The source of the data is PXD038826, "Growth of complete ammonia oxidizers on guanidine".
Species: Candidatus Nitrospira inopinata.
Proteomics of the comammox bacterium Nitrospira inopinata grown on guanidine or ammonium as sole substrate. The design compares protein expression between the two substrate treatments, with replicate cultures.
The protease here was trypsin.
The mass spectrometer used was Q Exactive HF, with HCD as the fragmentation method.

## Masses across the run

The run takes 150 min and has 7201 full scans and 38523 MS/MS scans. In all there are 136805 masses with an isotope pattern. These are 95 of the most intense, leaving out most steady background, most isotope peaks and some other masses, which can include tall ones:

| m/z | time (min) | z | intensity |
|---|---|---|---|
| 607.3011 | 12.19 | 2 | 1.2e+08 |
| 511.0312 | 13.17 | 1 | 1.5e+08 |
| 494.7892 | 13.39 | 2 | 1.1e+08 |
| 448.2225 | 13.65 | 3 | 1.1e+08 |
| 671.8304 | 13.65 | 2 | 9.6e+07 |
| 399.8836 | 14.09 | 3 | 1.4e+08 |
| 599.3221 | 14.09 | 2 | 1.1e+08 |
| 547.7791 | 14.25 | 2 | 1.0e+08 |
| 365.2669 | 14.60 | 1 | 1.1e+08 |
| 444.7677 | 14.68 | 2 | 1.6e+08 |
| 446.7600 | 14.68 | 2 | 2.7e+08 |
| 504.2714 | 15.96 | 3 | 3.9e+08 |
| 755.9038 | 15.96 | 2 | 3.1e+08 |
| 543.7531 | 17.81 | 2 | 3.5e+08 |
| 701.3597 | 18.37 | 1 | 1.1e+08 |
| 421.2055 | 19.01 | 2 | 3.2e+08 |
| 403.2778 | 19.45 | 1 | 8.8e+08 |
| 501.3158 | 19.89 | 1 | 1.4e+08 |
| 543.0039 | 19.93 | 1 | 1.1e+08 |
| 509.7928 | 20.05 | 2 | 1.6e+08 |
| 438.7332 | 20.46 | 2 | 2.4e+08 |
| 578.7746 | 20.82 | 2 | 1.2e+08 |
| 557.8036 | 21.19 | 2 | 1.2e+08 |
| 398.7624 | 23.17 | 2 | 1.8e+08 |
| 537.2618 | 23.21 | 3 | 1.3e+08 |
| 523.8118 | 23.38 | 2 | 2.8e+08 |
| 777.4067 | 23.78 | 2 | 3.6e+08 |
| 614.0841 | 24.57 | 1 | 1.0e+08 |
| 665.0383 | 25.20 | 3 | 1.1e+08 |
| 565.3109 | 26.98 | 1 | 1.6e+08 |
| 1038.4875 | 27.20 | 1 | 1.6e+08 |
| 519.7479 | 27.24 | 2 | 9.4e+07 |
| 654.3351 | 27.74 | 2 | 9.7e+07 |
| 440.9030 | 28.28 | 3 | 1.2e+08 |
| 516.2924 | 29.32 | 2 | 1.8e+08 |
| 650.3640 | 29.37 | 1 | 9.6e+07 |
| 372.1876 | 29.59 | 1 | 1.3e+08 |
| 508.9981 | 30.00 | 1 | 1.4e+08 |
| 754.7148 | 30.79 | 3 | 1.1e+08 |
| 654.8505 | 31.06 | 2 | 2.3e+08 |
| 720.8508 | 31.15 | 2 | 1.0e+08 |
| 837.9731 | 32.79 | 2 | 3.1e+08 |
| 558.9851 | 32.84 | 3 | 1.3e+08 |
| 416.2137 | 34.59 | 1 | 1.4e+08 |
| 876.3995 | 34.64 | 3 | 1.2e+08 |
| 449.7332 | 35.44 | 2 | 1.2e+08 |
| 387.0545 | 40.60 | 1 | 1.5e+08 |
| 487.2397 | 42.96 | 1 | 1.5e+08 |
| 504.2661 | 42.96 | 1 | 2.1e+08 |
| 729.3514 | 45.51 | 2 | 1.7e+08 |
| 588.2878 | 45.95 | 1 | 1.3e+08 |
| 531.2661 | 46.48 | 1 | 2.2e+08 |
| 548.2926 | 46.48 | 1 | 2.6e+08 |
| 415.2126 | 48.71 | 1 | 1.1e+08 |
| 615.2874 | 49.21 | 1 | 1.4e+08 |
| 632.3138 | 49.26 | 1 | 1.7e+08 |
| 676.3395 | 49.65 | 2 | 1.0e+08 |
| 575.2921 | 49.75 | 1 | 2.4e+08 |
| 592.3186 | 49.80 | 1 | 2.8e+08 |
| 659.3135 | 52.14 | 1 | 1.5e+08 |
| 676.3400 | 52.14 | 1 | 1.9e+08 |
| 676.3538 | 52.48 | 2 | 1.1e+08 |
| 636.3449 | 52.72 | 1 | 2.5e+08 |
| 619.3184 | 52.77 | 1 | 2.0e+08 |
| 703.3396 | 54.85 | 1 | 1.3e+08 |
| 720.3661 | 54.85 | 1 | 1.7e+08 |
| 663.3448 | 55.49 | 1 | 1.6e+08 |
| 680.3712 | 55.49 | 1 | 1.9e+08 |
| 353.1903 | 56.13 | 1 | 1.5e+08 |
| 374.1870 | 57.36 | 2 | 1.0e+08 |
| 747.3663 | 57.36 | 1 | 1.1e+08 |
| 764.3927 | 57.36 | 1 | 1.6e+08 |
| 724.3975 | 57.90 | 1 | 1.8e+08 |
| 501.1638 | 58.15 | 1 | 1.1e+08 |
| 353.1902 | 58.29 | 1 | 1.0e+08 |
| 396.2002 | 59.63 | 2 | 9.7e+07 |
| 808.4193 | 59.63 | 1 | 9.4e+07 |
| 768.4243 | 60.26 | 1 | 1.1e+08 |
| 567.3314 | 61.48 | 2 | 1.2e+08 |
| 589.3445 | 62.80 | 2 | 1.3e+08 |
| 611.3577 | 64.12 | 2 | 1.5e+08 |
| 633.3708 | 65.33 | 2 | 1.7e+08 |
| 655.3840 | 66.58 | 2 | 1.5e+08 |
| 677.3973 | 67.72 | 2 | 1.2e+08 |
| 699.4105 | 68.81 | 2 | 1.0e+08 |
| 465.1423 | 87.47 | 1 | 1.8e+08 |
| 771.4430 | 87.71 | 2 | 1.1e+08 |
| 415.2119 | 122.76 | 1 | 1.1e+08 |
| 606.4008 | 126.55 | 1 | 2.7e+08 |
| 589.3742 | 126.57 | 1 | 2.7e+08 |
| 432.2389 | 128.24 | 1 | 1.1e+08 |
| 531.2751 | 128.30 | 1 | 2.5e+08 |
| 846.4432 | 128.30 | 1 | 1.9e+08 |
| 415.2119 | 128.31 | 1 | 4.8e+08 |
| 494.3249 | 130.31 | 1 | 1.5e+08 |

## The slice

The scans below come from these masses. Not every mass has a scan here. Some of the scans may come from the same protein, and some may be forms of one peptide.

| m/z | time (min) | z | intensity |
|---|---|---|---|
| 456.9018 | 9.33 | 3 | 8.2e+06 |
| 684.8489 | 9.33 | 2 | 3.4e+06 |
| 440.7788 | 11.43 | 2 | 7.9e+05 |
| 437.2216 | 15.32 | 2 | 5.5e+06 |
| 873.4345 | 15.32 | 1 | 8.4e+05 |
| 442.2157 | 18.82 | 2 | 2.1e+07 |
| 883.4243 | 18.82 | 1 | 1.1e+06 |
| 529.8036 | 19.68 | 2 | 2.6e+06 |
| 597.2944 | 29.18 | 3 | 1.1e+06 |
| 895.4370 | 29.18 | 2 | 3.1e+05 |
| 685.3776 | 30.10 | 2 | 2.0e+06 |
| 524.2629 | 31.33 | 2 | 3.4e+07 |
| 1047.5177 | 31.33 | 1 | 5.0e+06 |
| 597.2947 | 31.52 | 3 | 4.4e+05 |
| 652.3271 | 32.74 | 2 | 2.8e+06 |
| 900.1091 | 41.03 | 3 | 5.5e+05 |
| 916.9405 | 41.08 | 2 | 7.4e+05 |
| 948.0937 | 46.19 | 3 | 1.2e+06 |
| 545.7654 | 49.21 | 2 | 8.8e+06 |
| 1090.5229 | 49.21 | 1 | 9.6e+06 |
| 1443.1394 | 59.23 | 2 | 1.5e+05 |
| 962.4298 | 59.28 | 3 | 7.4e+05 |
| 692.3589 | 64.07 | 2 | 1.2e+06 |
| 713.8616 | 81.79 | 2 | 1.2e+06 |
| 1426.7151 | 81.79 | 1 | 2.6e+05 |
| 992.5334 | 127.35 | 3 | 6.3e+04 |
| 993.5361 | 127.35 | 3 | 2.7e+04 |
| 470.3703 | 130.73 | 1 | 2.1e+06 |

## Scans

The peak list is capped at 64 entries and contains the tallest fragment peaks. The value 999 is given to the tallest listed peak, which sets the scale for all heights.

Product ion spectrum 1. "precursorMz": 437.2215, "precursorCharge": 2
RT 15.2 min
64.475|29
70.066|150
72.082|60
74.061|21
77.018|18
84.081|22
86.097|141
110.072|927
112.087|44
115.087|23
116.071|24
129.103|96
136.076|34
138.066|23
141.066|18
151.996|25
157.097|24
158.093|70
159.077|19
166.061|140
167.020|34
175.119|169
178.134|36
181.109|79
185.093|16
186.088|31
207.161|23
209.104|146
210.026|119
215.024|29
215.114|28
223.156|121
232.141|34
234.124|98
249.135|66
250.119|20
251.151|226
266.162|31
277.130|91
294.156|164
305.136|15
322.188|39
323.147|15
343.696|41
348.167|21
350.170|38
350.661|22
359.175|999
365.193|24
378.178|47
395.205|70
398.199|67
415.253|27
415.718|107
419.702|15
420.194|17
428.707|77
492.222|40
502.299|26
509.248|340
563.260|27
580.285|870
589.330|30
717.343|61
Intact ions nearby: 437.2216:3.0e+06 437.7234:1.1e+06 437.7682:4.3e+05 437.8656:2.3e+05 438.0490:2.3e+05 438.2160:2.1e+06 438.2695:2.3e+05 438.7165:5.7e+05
First choice: [Carbamyl]-LHANYGR
Estimated probability: 0.90
From: Sulfatase-modifying factor enzyme-like domain-containing protein (NITINOP_0602, A0A0S4KQG7, Candidatus Nitrospira)
Annotation:
* 359.18 = y6++
* 110.07 = H immonium
* 580.29 = y5
* 509.25 = y4
* 175.12 = y1
* 294.16 = b2
* 209.10 = HA internal
* 86.10 = L/I immonium
* 129.10 = a1
* 181.11 = HA-CO internal
* 428.71 = prec-NH3++
* 158.09 = y1-NH3
* 395.21 = y3
* 717.34 = y6
* 378.18 = y3-NH3
* 112.09 = R-NH3 immonium
* 492.22 = y4-NH3
* 136.08 = Y immonium
* 232.14 = y2
* 186.09 = AN internal
* 266.16 = a2
* 215.11 = y2-NH3
* 563.26 = y5-NH3
* 365.19 = b3
* 157.10 = b1
* 350.66 = y6-NH3++
* 323.15 = HAN internal

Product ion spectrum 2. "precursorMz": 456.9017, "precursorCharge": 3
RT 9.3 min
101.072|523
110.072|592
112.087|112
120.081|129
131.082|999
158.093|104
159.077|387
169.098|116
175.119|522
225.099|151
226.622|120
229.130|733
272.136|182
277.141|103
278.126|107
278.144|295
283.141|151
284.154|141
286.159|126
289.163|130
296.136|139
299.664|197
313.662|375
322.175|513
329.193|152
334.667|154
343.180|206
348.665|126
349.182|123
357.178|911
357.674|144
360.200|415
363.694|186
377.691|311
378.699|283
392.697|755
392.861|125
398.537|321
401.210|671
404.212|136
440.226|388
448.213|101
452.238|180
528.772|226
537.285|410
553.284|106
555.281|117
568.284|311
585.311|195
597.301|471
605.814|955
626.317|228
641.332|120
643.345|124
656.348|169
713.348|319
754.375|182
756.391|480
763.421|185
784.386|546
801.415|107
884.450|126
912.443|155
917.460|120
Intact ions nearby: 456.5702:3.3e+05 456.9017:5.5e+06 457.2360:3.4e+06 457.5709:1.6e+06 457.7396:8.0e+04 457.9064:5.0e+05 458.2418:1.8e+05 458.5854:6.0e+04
First choice: SAHRFNAQPANR
Estimated probability: 0.99
From: Sulfatase-modifying factor enzyme-like domain-containing protein (NITINOP_0602, A0A0S4KQG7, Candidatus Nitrospira)
Annotation:
* 131.08 = a2
* 605.81 = y10++
* 357.18 = b6++
* 392.70 = b7++
* 229.13 = y4++
* 110.07 = H immonium
* 784.39 = b7
* 101.07 = Q immonium
* 175.12 = y1
* 756.39 = a7
* 597.30 = y10-NH3++
* 360.20 = y3
* 537.29 = y9++
* 440.23 = y4-NH3
* 159.08 = b2
* 713.35 = b6
* 568.28 = y5-NH3
* 528.77 = y9-NH3++
* 585.31 = y5
* 272.14 = y2-NH3
* 452.24 = b4
* 656.35 = y6
* 912.44 = b8
* 283.14 = PAN internal
* 296.14 = b3
* 404.21 = y10+++
* 289.16 = y2
* 120.08 = F immonium
* 884.45 = a8
* 348.67 = b6-NH3++
* 917.46 = y8
* 226.62 = b4++
* 641.33 = y11++
* 555.28 = HRFN internal
* 169.10 = PA internal
* 112.09 = R-NH3 immonium
* 278.13 = b3-H2O
* 158.09 = y1-NH3
* 448.21 = b8-NH3++

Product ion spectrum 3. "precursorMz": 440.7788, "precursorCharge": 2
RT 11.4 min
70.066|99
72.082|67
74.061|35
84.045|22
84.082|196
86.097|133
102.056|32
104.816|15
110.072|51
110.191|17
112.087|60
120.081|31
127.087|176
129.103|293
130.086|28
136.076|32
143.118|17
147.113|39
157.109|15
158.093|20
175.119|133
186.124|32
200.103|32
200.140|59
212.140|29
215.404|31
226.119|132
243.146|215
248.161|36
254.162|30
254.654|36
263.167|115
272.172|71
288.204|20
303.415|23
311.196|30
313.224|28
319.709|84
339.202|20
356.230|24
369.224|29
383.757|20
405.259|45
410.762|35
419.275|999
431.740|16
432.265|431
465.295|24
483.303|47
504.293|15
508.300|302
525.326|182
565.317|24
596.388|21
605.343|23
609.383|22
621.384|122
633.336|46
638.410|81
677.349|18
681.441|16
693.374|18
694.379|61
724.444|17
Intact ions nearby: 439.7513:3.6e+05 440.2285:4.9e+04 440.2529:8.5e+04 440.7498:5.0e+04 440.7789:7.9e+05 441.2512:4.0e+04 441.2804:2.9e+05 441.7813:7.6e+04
First choice: AK[Carbamyl]LPRPR
Estimated probability: 0.55
Other candidates: [Carbamyl]-AKLPRPR, probability 0.30
Localization is not certain.
From: Sulfatase-modifying factor enzyme-like domain-containing protein (NITINOP_0602, A0A0S4KQG7, Candidatus Nitrospira)
Annotation for the leading candidate:
* 432.27 = prec-NH3++
* 508.30 = y4-NH3
* 243.15 = b2
* 525.33 = y4
* 86.10 = L/I immonium
* 175.12 = y1
* 226.12 = b2-NH3
* 621.38 = y5-NH3
* 263.17 = y4++
* 70.07 = P immonium
* 319.71 = y5++
* 638.41 = y5
* 272.17 = y2
* 112.09 = R-NH3 immonium
* 405.26 = y6++
* 254.65 = y4-NH3++
* 311.20 = y5-NH3++
* 254.16 = y2-H2O
* 356.23 = b3
* 609.38 = b5
* 158.09 = y1-NH3
* 339.20 = b3-NH3
* 157.11 = y1-H2O

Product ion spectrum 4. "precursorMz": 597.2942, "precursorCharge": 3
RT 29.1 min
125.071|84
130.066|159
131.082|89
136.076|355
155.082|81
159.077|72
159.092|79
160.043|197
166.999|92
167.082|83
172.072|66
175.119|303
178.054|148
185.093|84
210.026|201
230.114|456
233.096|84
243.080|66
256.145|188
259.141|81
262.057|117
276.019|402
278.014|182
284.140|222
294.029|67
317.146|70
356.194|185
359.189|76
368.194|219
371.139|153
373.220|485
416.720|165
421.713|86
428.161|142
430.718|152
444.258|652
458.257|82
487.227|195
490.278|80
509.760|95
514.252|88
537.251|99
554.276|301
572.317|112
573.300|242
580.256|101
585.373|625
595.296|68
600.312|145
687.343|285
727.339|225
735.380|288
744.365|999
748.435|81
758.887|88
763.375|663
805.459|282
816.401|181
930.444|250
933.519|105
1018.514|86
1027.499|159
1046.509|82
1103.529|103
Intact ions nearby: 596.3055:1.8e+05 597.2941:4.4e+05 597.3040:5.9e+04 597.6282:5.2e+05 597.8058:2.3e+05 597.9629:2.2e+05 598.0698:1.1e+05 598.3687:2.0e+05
First choice: GTDGRIYPWGNEAPTR
Estimated probability: 0.99
From: Sulfatase-modifying factor enzyme-like domain-containing protein (NITINOP_0602, A0A0S4KQG7, Candidatus Nitrospira)
Annotation:
* 744.37 = y7
* 763.38 = b7
* 444.26 = y4
* 373.22 = y3
* 136.08 = Y immonium
* 175.12 = y1
* 735.38 = a7
* 687.34 = y6
* 930.44 = y8
* 573.30 = y5
* 727.34 = y7-NH3
* 284.14 = PW internal
* 487.23 = b5
* 256.15 = PW-CO internal
* 356.19 = y3-NH3
* 816.40 = y14++
* 1027.50 = y9
* 430.72 = b8++
* 600.31 = b6
* 572.32 = a6
* 1103.53 = b10
* 131.08 = a2
* 514.25 = y9++
* 758.89 = y13++
* 1018.51 = a9
* 421.71 = b8-H2O++
* 1046.51 = b9
* 259.14 = y2-NH3
* 490.28 = GRIY internal
* 159.09 = W immonium
* 159.08 = b2
* 172.07 = GN internal
Probably mixed in: EMQGYPVTIR (2+), giving y5 585.37, y6 748.44, y7 805.46, y8 933.52

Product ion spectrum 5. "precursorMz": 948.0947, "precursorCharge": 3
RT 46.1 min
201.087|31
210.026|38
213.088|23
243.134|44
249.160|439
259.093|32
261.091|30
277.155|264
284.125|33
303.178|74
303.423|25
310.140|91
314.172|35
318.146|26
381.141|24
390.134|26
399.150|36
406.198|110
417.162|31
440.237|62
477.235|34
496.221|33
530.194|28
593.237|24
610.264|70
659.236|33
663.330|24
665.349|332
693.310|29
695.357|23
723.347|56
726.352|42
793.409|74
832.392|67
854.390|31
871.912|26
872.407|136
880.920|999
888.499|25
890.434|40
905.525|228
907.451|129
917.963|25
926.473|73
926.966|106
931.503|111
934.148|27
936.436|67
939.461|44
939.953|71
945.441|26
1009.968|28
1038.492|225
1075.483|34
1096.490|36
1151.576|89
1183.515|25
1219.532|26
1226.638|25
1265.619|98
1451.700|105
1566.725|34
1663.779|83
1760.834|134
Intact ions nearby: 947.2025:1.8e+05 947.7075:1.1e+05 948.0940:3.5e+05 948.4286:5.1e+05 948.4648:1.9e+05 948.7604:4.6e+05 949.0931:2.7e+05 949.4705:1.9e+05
First choice: YLEATDMEEPPDWNIMNQPQHQR
Estimated probability: 0.99
From: Sulfatase-modifying factor enzyme-like domain-containing protein (NITINOP_0602, A0A0S4KQG7, Candidatus Nitrospira)
Annotation:
* 880.92 = y14++
* 249.16 = a2
* 665.35 = y5
* 277.16 = b2
* 1038.49 = y8
* 872.41 = y14-NH3++
* 1760.83 = y14
* 907.45 = y7
* 406.20 = b3
* 1451.70 = y11
* 1265.62 = y10
* 310.14 = PPD internal
* 1151.58 = y9
* 1663.78 = y13
* 303.18 = y2
* 793.41 = y6
* 610.26 = PPDWN internal
* 936.44 = y15-H2O++
* 832.39 = y13++
* 440.24 = y3
* 723.35 = PPDWNI internal
* 243.13 = LE internal
* 726.35 = y11++
* 314.17 = LEA internal
* 1075.48 = y17++
* 477.24 = b4
* 1566.73 = y12
* 496.22 = PPDW internal
* 259.09 = EE internal
* 417.16 = EATD internal
* 201.09 = EA internal
* 261.09 = ME internal
* 693.31 = b6
* 1009.97 = y16++
* 945.44 = y15++
* 390.13 = MEE internal
* 871.91 = y14-H2O++
* 1183.52 = y19++
* 213.09 = PD internal

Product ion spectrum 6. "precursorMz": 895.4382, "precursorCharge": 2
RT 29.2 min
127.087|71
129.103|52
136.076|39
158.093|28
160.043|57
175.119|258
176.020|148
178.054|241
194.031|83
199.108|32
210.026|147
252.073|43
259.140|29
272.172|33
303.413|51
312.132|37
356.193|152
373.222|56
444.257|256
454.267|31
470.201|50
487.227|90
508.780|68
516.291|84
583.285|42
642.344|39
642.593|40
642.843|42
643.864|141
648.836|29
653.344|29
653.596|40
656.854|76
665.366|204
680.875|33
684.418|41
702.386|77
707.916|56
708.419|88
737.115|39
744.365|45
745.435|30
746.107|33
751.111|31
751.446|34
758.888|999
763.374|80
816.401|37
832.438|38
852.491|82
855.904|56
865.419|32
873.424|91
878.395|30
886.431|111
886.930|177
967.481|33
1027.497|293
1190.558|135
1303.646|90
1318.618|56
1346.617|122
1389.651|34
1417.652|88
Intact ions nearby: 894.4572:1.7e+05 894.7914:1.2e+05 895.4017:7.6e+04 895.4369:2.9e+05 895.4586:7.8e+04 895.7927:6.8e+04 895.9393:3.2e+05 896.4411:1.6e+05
Same neutral mass as scan 4, at another charge and at about the same time. Recurring here: that scan's b7, y1, y3, y4, y7, y9, y13++ and y14++.
First choice: GTDGRIYPWGNEAPTR
Estimated probability: 0.99
From: Sulfatase-modifying factor enzyme-like domain-containing protein (NITINOP_0602, A0A0S4KQG7, Candidatus Nitrospira)
Annotation:
* 758.89 = y13++
* 1027.50 = y9
* 175.12 = y1
* 444.26 = y4
* 886.93 = prec-NH3++
* 356.19 = y3-NH3
* 1190.56 = y10
* 1346.62 = b12
* 886.43 = prec-H2O++
* 1303.65 = y11
* 487.23 = b5
* 1417.65 = b13
* 763.37 = b7
* 373.22 = y3
* 1318.62 = a12
* 470.20 = b5-NH3
* 744.37 = y7
* 583.29 = b6-NH3
* 136.08 = Y immonium
* 816.40 = y14++
* 1389.65 = a13
* 199.11 = PT internal
* 259.14 = y2-NH3
* 158.09 = y1-NH3

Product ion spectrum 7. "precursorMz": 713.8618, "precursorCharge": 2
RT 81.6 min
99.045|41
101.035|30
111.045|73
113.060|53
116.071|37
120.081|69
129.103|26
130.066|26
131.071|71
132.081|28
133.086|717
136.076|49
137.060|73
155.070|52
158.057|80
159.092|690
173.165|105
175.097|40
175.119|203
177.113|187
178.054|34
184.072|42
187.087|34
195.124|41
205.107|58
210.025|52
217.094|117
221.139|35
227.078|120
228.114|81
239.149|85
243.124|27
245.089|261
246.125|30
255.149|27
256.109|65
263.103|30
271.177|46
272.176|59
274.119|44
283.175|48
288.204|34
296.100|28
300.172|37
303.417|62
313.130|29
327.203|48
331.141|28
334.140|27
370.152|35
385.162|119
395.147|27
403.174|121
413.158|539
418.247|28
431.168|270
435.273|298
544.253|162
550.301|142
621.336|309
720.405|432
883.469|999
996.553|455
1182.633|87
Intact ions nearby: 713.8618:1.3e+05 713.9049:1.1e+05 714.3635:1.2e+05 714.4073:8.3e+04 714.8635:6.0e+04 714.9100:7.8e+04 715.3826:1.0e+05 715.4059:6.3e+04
First choice: [Carbamyl]-GGSWLYVADFLR
Estimated probability: 0.90
From: Sulfatase-modifying factor enzyme-like domain-containing protein (NITINOP_0602, A0A0S4KQG7, Candidatus Nitrospira)
Annotation:
* 883.47 = y7
* 159.09 = W immonium
* 413.16 = b4-H2O
* 996.55 = y8
* 720.41 = y6
* 621.34 = y5
* 435.27 = y3
* 431.17 = b4
* 245.09 = b3
* 175.12 = y1
* 544.25 = b5
* 550.30 = y4
* 403.17 = a4
* 227.08 = b3-H2O
* 217.09 = a3
* 1182.63 = y9
* 158.06 = b2
* 120.08 = F immonium
* 256.11 = SW-H2O internal
* 272.18 = WL-CO internal
* 136.08 = Y immonium
* 271.18 = y2-NH3
* 274.12 = SW internal
* 300.17 = WL internal
* 288.20 = y2
* 101.04 = b1
* 263.10 = DF internal
* 246.13 = SW-CO internal
* 313.13 = GSW-H2O internal
* 418.25 = y3-NH3
* 331.14 = GSW internal
* 334.14 = ADF internal

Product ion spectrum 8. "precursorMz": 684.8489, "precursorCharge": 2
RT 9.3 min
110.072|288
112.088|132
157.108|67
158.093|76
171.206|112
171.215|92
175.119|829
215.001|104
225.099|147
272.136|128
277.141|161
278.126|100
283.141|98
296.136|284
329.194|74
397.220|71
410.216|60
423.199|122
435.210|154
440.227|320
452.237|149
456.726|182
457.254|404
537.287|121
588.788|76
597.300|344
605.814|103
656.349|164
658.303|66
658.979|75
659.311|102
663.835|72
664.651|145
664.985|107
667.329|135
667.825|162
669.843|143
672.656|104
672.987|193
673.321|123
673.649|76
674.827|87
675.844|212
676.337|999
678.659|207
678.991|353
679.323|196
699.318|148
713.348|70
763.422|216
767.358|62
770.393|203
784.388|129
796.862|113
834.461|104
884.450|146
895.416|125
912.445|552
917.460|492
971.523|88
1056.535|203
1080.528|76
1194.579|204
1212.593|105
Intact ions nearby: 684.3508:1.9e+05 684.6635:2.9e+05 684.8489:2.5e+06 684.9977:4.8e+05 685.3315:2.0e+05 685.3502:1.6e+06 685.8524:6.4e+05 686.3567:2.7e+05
Same neutral mass as scan 2, in a different charge state and at about the same time. Recurring here: scan 2's b6, b7, b8, y1, y6, y8, y9++ and y10++.
First choice: SAHRFNAQPANR
Estimated probability: 0.99
From: Sulfatase-modifying factor enzyme-like domain-containing protein (NITINOP_0602, A0A0S4KQG7, Candidatus Nitrospira)
Annotation:
* 676.34 = prec-NH3++
* 175.12 = y1
* 912.45 = b8
* 917.46 = y8
* 457.25 = y4
* 597.30 = y10-NH3++
* 440.23 = y4-NH3
* 110.07 = H immonium
* 296.14 = b3
* 675.84 = prec-H2O++
* 1194.58 = b11
* 1056.54 = y9-NH3
* 770.39 = y7
* 456.73 = b8++
* 656.35 = y6
* 435.21 = b4-NH3
* 452.24 = b4
* 884.45 = a8
* 112.09 = R-NH3 immonium
* 784.39 = b7
* 272.14 = y2-NH3
* 895.42 = b8-NH3
* 537.29 = y9++
* 605.81 = y10++
* 278.13 = b3-H2O
* 283.14 = PAN internal
* 1080.53 = b10
* 158.09 = y1-NH3
* 588.79 = b11-H2O++
* 713.35 = b6
* 157.11 = y1-H2O
* 767.36 = b7-NH3

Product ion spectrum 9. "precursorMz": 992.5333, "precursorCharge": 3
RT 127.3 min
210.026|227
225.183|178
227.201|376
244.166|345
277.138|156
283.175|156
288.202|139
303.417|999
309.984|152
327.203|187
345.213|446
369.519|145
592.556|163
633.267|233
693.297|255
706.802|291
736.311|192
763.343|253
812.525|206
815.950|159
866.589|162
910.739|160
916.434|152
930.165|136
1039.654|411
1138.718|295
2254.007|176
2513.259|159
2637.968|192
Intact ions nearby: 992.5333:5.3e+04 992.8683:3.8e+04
First choice: YDNEDSGAGTALAFLAGAIVGAVAGILLTPK
Estimated probability: 0.60
Other candidates: other, probability 0.40
From: YtxH domain-containing protein (NITINOP_0624, A0A0S4KPB0, Candidatus Nitrospira), if the peptide is right
Annotation:
* 345.21 = y3
* 1039.65 = y11
* 244.17 = y2
* 1138.72 = y12
* 812.53 = y8
* 327.20 = y3-H2O

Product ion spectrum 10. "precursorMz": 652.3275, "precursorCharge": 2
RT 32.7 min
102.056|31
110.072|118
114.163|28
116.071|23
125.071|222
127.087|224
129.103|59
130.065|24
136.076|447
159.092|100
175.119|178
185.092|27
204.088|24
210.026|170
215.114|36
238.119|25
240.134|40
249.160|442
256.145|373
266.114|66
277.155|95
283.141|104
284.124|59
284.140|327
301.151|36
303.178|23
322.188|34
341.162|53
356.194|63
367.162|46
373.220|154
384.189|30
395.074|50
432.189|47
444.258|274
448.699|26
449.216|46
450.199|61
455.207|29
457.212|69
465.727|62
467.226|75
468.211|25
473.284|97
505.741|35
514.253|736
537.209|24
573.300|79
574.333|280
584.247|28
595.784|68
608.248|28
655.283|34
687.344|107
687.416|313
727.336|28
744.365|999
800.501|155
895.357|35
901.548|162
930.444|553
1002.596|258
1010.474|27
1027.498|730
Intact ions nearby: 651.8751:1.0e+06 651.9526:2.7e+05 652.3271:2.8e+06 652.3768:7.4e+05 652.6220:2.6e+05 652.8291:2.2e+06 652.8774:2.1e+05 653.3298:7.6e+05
Against scan 4, the neutral mass is about 486.22 Da lighter. Shared peaks include that scan's y3, y4, y5, y6, y7, y8, y9 and y9++. Shifted by that mass: scan 4's b7 to 277.16 (b2 here).
First choice: IYPWGNEAPTR
Estimated probability: 0.99
From: Sulfatase-modifying factor enzyme-like domain-containing protein (NITINOP_0602, A0A0S4KQG7, Candidatus Nitrospira)
Annotation:
* 744.37 = y7
* 514.25 = y9++
* 1027.50 = y9
* 930.44 = y8
* 136.08 = Y immonium
* 249.16 = a2
* 256.15 = PW-CO internal
* 284.14 = PW internal
* 444.26 = y4
* 175.12 = y1
* 373.22 = y3
* 687.34 = y6
* 159.09 = W immonium
* 277.16 = b2
* 573.30 = y5
* 457.21 = y8-NH3++
* 595.78 = y10++
* 356.19 = b3-H2O
* 465.73 = y8++
* 341.16 = PWG internal
* 505.74 = y9-NH3++
* 655.28 = PWGNEA internal
* 102.06 = E immonium
* 455.21 = PWGN internal
* 584.25 = PWGNE internal
* 727.34 = y7-NH3
* 1010.47 = b9-H2O

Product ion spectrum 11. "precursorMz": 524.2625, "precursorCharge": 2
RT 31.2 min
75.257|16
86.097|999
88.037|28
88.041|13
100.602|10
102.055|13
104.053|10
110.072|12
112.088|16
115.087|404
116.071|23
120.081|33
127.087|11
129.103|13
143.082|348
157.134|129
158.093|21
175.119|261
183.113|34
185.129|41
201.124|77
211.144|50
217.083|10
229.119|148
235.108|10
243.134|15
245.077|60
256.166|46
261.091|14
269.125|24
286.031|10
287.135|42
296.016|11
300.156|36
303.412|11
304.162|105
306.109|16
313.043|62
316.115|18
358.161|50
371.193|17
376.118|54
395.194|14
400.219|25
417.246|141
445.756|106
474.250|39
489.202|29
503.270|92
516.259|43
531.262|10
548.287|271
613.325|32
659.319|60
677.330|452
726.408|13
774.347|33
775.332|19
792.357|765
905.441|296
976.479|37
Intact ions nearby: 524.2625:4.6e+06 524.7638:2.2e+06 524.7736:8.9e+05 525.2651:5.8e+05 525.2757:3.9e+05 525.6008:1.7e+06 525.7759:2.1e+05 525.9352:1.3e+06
First choice: AALDEMIER
Estimated probability: 0.99
From: YtxH domain-containing protein (NITINOP_0624, A0A0S4KPB0, Candidatus Nitrospira)
Annotation:
* 86.10 = L/I immonium
* 792.36 = y6
* 677.33 = y5
* 115.09 = a2
* 143.08 = b2
* 905.44 = y7
* 548.29 = y4
* 175.12 = y1
* 229.12 = LD internal
* 417.25 = y3
* 157.13 = AL-CO internal
* 304.16 = y2
* 201.12 = LD-CO internal
* 245.08 = DE internal
* 659.32 = y5-H2O
* 376.12 = DEM internal
* 358.16 = LDE internal
* 256.17 = b3
* 287.14 = y2-NH3
* 185.13 = AL internal
* 976.48 = y8
* 300.16 = ALD internal
* 774.35 = y6-H2O
* 489.20 = LDEM internal
* 400.22 = y3-NH3
* 158.09 = y1-NH3
* 775.33 = y6-NH3
* 371.19 = b4
* 112.09 = R-NH3 immonium
* 243.13 = IE internal
* 261.09 = EM internal
* 102.06 = E immonium
* 88.04 = D immonium
* 104.05 = M immonium
* 531.26 = y4-NH3
* 217.08 = DE-CO internal

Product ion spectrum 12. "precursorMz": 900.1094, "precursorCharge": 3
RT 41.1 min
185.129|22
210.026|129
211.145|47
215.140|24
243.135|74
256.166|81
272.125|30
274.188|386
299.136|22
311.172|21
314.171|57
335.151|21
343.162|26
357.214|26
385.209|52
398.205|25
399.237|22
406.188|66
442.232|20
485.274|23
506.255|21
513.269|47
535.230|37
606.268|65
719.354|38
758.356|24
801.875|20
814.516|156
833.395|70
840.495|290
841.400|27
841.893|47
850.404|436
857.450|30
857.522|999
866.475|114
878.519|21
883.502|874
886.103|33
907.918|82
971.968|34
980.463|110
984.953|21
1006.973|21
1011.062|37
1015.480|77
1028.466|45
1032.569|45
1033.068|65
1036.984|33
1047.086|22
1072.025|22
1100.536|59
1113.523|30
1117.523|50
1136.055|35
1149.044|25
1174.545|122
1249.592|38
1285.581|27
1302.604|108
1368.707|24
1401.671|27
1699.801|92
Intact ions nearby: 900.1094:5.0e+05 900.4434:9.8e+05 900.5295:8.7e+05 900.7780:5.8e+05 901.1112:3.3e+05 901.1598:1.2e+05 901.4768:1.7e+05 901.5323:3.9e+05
First choice: no peptide assigned

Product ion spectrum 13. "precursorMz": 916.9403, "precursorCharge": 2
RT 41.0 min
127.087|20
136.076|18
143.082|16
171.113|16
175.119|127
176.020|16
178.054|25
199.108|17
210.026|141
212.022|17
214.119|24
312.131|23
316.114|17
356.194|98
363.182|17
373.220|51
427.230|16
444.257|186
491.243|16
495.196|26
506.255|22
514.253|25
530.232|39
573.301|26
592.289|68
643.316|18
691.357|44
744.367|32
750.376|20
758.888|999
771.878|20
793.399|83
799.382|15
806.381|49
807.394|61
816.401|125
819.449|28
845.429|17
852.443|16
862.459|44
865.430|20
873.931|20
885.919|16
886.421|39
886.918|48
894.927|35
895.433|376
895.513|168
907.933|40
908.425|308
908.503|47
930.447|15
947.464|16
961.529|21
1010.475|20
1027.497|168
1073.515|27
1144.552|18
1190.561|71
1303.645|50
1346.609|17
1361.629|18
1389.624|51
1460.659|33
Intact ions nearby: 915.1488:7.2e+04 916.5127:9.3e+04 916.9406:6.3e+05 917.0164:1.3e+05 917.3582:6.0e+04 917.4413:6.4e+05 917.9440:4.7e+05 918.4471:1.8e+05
Compared with scan 6, the neutral mass is about 43.00 Da heavier. Shared peaks include that scan's y3, y4, y7, y9, y10, y11, y13++ and y14++. Shifted by that mass: scan 6's b5 to 530.23, b7 to 806.38, b12 to 1389.62, b13 to 1460.66.
First choice: [Carbamyl]-GTDGRIYPWGNEAPTR
Estimated probability: 0.85
Other candidates: other, probability 0.15
From: Sulfatase-modifying factor enzyme-like domain-containing protein (NITINOP_0602, A0A0S4KQG7, Candidatus Nitrospira)
Annotation:
* 758.89 = y13++
* 908.43 = prec-NH3++
* 444.26 = y4
* 1027.50 = y9
* 175.12 = y1
* 816.40 = y14++
* 356.19 = y3-NH3
* 1190.56 = y10
* 807.39 = y14-H2O++
* 1389.62 = b12
* 373.22 = y3
* 1303.65 = y11
* 806.38 = b7
* 907.93 = prec-H2O++
* 530.23 = b5
* 1460.66 = b13
* 744.37 = y7
* 573.30 = y5
* 514.25 = y9++
* 750.38 = y13-NH3++
* 1010.48 = y9-NH3
* 1361.63 = a12
* 643.32 = b6
* 136.08 = Y immonium
* 199.11 = PT internal
* 171.11 = PT-CO internal
* 427.23 = y4-NH3
* 930.45 = y8

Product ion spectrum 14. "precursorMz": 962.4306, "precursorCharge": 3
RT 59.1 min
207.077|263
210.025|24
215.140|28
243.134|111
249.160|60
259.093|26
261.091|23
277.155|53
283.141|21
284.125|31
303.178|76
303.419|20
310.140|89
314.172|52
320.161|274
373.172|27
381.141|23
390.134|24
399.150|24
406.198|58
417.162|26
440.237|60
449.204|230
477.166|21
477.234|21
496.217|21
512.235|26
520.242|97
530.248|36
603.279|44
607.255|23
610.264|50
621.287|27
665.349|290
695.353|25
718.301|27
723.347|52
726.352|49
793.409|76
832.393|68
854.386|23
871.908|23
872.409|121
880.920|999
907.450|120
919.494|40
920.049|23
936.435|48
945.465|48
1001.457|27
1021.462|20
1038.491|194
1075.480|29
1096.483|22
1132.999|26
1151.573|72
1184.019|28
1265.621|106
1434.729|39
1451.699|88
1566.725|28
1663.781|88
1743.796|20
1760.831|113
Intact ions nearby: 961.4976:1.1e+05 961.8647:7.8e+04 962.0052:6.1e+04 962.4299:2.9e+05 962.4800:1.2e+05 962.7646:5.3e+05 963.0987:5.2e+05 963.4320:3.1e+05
Relative to scan 5, this peptide measures about 43.01 Da heavier. Recurring here: that scan's y11, y11++, y12, y13, y13++, y14, y14++ and y17++. Moved by the same mass: that scan's b2 to 320.16, b3 to 449.20, b4 to 520.24.
First choice: [Carbamyl]-YLEATDMEEPPDWNIMNQPQHQR
Estimated probability: 0.90
From: Sulfatase-modifying factor enzyme-like domain-containing protein (NITINOP_0602, A0A0S4KQG7, Candidatus Nitrospira)
Annotation:
* 880.92 = y14++
* 665.35 = y5
* 320.16 = b2
* 207.08 = b1
* 449.20 = b3
* 1038.49 = y8
* 872.41 = y14-NH3++
* 907.45 = y7
* 1760.83 = y14
* 243.13 = LE internal
* 1265.62 = y10
* 520.24 = b4
* 310.14 = PPD internal
* 1663.78 = y13
* 1451.70 = y11
* 303.18 = y2
* 793.41 = y6
* 1151.57 = y9
* 832.39 = y13++
* 440.24 = y3
* 723.35 = PPDWNI internal
* 314.17 = LEA internal
* 610.26 = PPDWN internal
* 726.35 = y11++
* 936.44 = y15-H2O++
* 603.28 = b5-H2O
* 1075.48 = y17++
* 215.14 = LE-CO internal
* 1566.73 = y12
* 1001.46 = y16-NH3++
* 718.30 = b6-H2O
* 621.29 = b5
* 1133.00 = y18++
* 417.16 = EATD internal
* 259.09 = EE internal
* 390.13 = MEE internal
* 261.09 = ME internal
* 871.91 = y14-H2O++
* 496.22 = PPDW internal
* 477.17 = TDME internal
* 1021.46 = y8-NH3
* 1743.80 = y14-NH3

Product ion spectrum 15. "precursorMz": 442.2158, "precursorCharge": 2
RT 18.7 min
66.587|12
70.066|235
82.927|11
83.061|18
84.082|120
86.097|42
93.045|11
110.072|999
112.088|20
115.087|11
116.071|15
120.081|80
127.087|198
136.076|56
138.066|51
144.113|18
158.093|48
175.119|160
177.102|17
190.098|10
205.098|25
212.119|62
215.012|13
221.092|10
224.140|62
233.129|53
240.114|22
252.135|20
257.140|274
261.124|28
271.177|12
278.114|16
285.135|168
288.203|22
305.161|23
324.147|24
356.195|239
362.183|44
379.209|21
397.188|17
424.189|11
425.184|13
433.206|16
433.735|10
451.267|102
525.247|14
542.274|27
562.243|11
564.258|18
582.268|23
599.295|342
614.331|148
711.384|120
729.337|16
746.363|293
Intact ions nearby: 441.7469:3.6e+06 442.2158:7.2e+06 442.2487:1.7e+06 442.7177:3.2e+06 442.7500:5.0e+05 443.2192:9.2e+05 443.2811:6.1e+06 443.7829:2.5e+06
First choice: HFGYGFR
Estimated probability: 0.99
From: Sulfatase-modifying factor enzyme-like domain-containing protein (NITINOP_0602, A0A0S4KQG7, Candidatus Nitrospira)
Annotation:
* 110.07 = H immonium
* 599.30 = y5
* 746.36 = y6
* 257.14 = a2
* 285.14 = b2
* 175.12 = y1
* 120.08 = F immonium
* 136.08 = Y immonium
* 158.09 = y1-NH3
* 362.18 = y3-NH3
* 542.27 = y4
* 205.10 = FG internal
* 324.15 = b3-H2O
* 305.16 = y2-NH3
* 582.27 = y5-NH3
* 379.21 = y3
* 112.09 = R-NH3 immonium
* 177.10 = FG-CO internal
* 278.11 = GYG internal
* 729.34 = y6-NH3
* 433.21 = prec-H2O++
* 525.25 = y4-NH3
* 425.18 = FGYG internal
* 562.24 = b5
* 221.09 = GY internal

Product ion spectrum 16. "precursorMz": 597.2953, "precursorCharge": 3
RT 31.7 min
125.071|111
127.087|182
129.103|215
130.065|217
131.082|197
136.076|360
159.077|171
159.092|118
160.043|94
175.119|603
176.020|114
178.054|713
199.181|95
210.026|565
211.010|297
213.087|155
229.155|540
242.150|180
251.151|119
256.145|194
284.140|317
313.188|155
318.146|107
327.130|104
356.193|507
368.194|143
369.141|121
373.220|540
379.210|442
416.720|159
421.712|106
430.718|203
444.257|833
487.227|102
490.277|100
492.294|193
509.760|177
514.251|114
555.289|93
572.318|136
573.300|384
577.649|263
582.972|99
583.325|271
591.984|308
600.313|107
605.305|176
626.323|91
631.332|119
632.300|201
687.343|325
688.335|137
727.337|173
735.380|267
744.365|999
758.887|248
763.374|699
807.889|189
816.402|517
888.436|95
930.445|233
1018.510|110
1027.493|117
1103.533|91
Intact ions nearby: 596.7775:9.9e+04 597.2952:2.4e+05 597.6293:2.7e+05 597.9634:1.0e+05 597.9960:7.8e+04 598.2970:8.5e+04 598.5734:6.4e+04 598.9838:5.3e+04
Same neutral mass as scan 6, in a different charge state, but 2 min later. Shared peaks include that scan's b7, y1, y3, y4, y7, y9, y13++ and y14++.
First choice: GTDGRIYPWGNEAPTR
Estimated probability: 0.99
From: Sulfatase-modifying factor enzyme-like domain-containing protein (NITINOP_0602, A0A0S4KQG7, Candidatus Nitrospira)
Annotation:
* 744.37 = y7
* 444.26 = y4
* 763.37 = b7
* 175.12 = y1
* 373.22 = y3
* 816.40 = y14++
* 356.19 = y3-NH3
* 573.30 = y5
* 136.08 = Y immonium
* 687.34 = y6
* 284.14 = PW internal
* 735.38 = a7
* 758.89 = y13++
* 930.45 = y8
* 430.72 = b8++
* 131.08 = a2
* 256.15 = PW-CO internal
* 807.89 = y14-NH3++
* 727.34 = y7-NH3
* 159.08 = b2
* 572.32 = a6
* 159.09 = W immonium
* 1027.49 = y9
* 514.25 = y9++
* 600.31 = b6
* 421.71 = b8-H2O++
* 487.23 = b5
* 490.28 = GRIY internal
* 555.29 = y5-H2O
* 1103.53 = b10

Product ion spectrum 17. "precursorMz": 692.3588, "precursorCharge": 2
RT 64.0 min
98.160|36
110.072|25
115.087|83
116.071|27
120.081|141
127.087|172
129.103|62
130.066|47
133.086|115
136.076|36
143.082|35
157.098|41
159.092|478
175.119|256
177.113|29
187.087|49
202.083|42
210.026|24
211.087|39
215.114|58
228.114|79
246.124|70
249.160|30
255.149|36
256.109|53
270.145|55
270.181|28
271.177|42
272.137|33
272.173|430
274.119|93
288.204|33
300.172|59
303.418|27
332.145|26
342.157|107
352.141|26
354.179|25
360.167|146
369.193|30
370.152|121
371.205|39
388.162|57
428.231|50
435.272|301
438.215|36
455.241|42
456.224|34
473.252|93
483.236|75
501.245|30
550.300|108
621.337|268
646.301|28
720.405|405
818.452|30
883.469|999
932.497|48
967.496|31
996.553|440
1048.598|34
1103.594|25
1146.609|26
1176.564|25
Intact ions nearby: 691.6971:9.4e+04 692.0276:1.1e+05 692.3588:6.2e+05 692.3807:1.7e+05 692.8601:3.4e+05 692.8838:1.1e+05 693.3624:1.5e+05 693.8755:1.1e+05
Compared with scan 7, this peptide measures about 43.01 Da lighter. The peaks in common include that scan's y1, y2, y3, y4, y5, y6, y7 and y8. Moved by the same mass: scan 7's b3 to 202.08, b4 to 388.16, b5 to 501.25.
First choice: GGSWLYVADFLR
Estimated probability: 0.99
From: Sulfatase-modifying factor enzyme-like domain-containing protein (NITINOP_0602, A0A0S4KQG7, Candidatus Nitrospira)
Annotation:
* 883.47 = y7
* 159.09 = W immonium
* 996.55 = y8
* 720.41 = y6
* 435.27 = y3
* 621.34 = y5
* 175.12 = y1
* 360.17 = a4
* 120.08 = F immonium
* 370.15 = b4-H2O
* 550.30 = y4
* 274.12 = SW internal
* 473.25 = a5
* 483.24 = b5-H2O
* 246.12 = SW-CO internal
* 300.17 = WL internal
* 388.16 = b4
* 256.11 = SW-H2O internal
* 271.18 = y2-NH3
* 202.08 = b3
* 136.08 = Y immonium
* 288.20 = y2
* 501.25 = b5
* 646.30 = b6-H2O

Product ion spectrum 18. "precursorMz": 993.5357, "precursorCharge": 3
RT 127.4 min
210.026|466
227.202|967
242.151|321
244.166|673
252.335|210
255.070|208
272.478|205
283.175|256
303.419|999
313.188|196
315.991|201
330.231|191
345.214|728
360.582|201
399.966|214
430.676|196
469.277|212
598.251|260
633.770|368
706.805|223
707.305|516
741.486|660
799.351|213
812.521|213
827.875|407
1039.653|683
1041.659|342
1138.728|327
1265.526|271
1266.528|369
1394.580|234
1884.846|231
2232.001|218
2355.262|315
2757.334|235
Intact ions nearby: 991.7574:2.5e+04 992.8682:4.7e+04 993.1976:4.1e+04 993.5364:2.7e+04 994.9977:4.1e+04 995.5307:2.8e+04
First choice: YDNEDSGAGTALAFLAGAIVGAVAGILLTPK with an M+3 precursor
Estimated probability: 0.60
Other candidates: other, probability 0.40
From: YtxH domain-containing protein (NITINOP_0624, A0A0S4KPB0, Candidatus Nitrospira), if the peptide is right
Annotation:
* 345.21 = y3
* 1039.65 = y11
* 244.17 = y2
* 741.49 = y7
* 1266.53 = b13 M+1
* 1138.73 = y12
* 242.15 = LAG internal
* 1265.53 = b13
* 1394.58 = b14-H2O
* 812.52 = y8
* 313.19 = LAGA internal

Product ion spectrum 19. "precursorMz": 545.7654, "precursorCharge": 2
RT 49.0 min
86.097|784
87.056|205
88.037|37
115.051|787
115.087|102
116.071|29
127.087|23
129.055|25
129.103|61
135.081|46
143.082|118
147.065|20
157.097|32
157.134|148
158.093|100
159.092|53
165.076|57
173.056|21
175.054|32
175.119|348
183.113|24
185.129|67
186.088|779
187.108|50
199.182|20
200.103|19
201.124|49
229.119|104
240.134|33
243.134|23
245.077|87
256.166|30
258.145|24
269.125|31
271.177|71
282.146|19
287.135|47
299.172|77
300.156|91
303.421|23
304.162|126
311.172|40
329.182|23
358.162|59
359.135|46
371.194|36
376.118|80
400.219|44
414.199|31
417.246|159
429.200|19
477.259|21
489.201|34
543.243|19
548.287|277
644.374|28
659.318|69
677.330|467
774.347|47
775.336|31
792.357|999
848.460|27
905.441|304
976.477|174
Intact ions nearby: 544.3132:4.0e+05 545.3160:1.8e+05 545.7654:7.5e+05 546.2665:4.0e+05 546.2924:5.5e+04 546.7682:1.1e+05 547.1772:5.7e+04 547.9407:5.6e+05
Relative to scan 11, the neutral mass is about 43.01 Da heavier. The peaks in common include scan 11's y1, y2, y3, y4, y5, y6, y7 and y8. Shifted by that mass: scan 11's b2 to 186.09, b3 to 299.17, b4 to 414.20.
First choice: [Carbamyl]-AALDEMIER
Estimated probability: 0.90
From: YtxH domain-containing protein (NITINOP_0624, A0A0S4KPB0, Candidatus Nitrospira)
Annotation:
* 792.36 = y6
* 115.05 = b1
* 86.10 = L/I immonium
* 186.09 = b2
* 677.33 = y5
* 175.12 = y1
* 905.44 = y7
* 548.29 = y4
* 87.06 = a1
* 976.48 = y8
* 417.25 = y3
* 157.13 = AL-CO internal
* 304.16 = y2
* 229.12 = LD internal
* 158.09 = a2
* 300.16 = ALD internal
* 245.08 = DE internal
* 376.12 = DEM internal
* 299.17 = b3
* 271.18 = a3
* 659.32 = y5-H2O
* 185.13 = AL internal
* 358.16 = LDE internal
* 201.12 = LD-CO internal
* 774.35 = y6-H2O
* 287.14 = y2-NH3
* 400.22 = y3-NH3
* 489.20 = LDEM internal
* 775.34 = y6-NH3
* 414.20 = b4
* 243.13 = IE internal
* 543.24 = b5
* 429.20 = ALDE internal

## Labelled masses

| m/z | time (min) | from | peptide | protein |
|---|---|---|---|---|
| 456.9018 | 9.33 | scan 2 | SAHRFNAQPANR | Sulfatase-modifying factor enzyme-like domain-containing protein (A0A0S4KQG7) |
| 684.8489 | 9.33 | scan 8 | SAHRFNAQPANR | Sulfatase-modifying factor enzyme-like domain-containing protein (A0A0S4KQG7) |
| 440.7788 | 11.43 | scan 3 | AK[Carbamyl]LPRPR (site uncertain) | Sulfatase-modifying factor enzyme-like domain-containing protein (A0A0S4KQG7) |
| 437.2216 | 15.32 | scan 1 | [Carbamyl]-LHANYGR | Sulfatase-modifying factor enzyme-like domain-containing protein (A0A0S4KQG7) |
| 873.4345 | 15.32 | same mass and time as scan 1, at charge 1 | [Carbamyl]-LHANYGR | Sulfatase-modifying factor enzyme-like domain-containing protein (A0A0S4KQG7) |
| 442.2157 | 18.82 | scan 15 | HFGYGFR | Sulfatase-modifying factor enzyme-like domain-containing protein (A0A0S4KQG7) |
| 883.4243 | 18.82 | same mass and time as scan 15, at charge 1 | HFGYGFR | Sulfatase-modifying factor enzyme-like domain-containing protein (A0A0S4KQG7) |
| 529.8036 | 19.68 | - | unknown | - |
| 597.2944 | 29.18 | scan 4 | GTDGRIYPWGNEAPTR | Sulfatase-modifying factor enzyme-like domain-containing protein (A0A0S4KQG7) |
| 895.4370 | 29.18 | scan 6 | GTDGRIYPWGNEAPTR | Sulfatase-modifying factor enzyme-like domain-containing protein (A0A0S4KQG7) |
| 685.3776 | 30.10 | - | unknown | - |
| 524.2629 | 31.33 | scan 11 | AALDEMIER | YtxH domain-containing protein (A0A0S4KPB0) |
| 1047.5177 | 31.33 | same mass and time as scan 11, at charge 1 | AALDEMIER | YtxH domain-containing protein (A0A0S4KPB0) |
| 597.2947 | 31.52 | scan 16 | GTDGRIYPWGNEAPTR | Sulfatase-modifying factor enzyme-like domain-containing protein (A0A0S4KQG7) |
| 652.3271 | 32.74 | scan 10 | IYPWGNEAPTR | Sulfatase-modifying factor enzyme-like domain-containing protein (A0A0S4KQG7) |
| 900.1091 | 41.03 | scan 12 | unknown | - |
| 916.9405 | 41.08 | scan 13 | [Carbamyl]-GTDGRIYPWGNEAPTR | Sulfatase-modifying factor enzyme-like domain-containing protein (A0A0S4KQG7) |
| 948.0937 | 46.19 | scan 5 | YLEATDMEEPPDWNIMNQPQHQR | Sulfatase-modifying factor enzyme-like domain-containing protein (A0A0S4KQG7) |
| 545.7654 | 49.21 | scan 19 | [Carbamyl]-AALDEMIER | YtxH domain-containing protein (A0A0S4KPB0) |
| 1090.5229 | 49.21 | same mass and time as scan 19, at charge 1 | [Carbamyl]-AALDEMIER | YtxH domain-containing protein (A0A0S4KPB0) |
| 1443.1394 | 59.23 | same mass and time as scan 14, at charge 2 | [Carbamyl]-YLEATDMEEPPDWNIMNQPQHQR | Sulfatase-modifying factor enzyme-like domain-containing protein (A0A0S4KQG7) |
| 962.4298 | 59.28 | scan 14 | [Carbamyl]-YLEATDMEEPPDWNIMNQPQHQR | Sulfatase-modifying factor enzyme-like domain-containing protein (A0A0S4KQG7) |
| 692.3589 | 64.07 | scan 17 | GGSWLYVADFLR | Sulfatase-modifying factor enzyme-like domain-containing protein (A0A0S4KQG7) |
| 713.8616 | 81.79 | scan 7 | [Carbamyl]-GGSWLYVADFLR | Sulfatase-modifying factor enzyme-like domain-containing protein (A0A0S4KQG7) |
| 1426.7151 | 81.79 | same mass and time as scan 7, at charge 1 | [Carbamyl]-GGSWLYVADFLR | Sulfatase-modifying factor enzyme-like domain-containing protein (A0A0S4KQG7) |
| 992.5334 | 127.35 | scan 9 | YDNEDSGAGTALAFLAGAIVGAVAGILLTPK (uncertain) | YtxH domain-containing protein (A0A0S4KPB0), if the peptide is right |
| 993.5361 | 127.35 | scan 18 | YDNEDSGAGTALAFLAGAIVGAVAGILLTPK with an M+3 precursor (uncertain) | YtxH domain-containing protein (A0A0S4KPB0), if the peptide is right |
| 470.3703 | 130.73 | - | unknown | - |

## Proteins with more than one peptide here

- Scans 1, 2, 3, 4, 5, 6, 7, 8, 10, 13, 14, 15, 16 and 17: 8 peptides of Sulfatase-modifying factor enzyme-like domain-containing protein (NITINOP_0602, A0A0S4KQG7, Candidatus Nitrospira). These scans cover residues 164-170, 238-260, 294-316 and 381-411 of its 416 residues.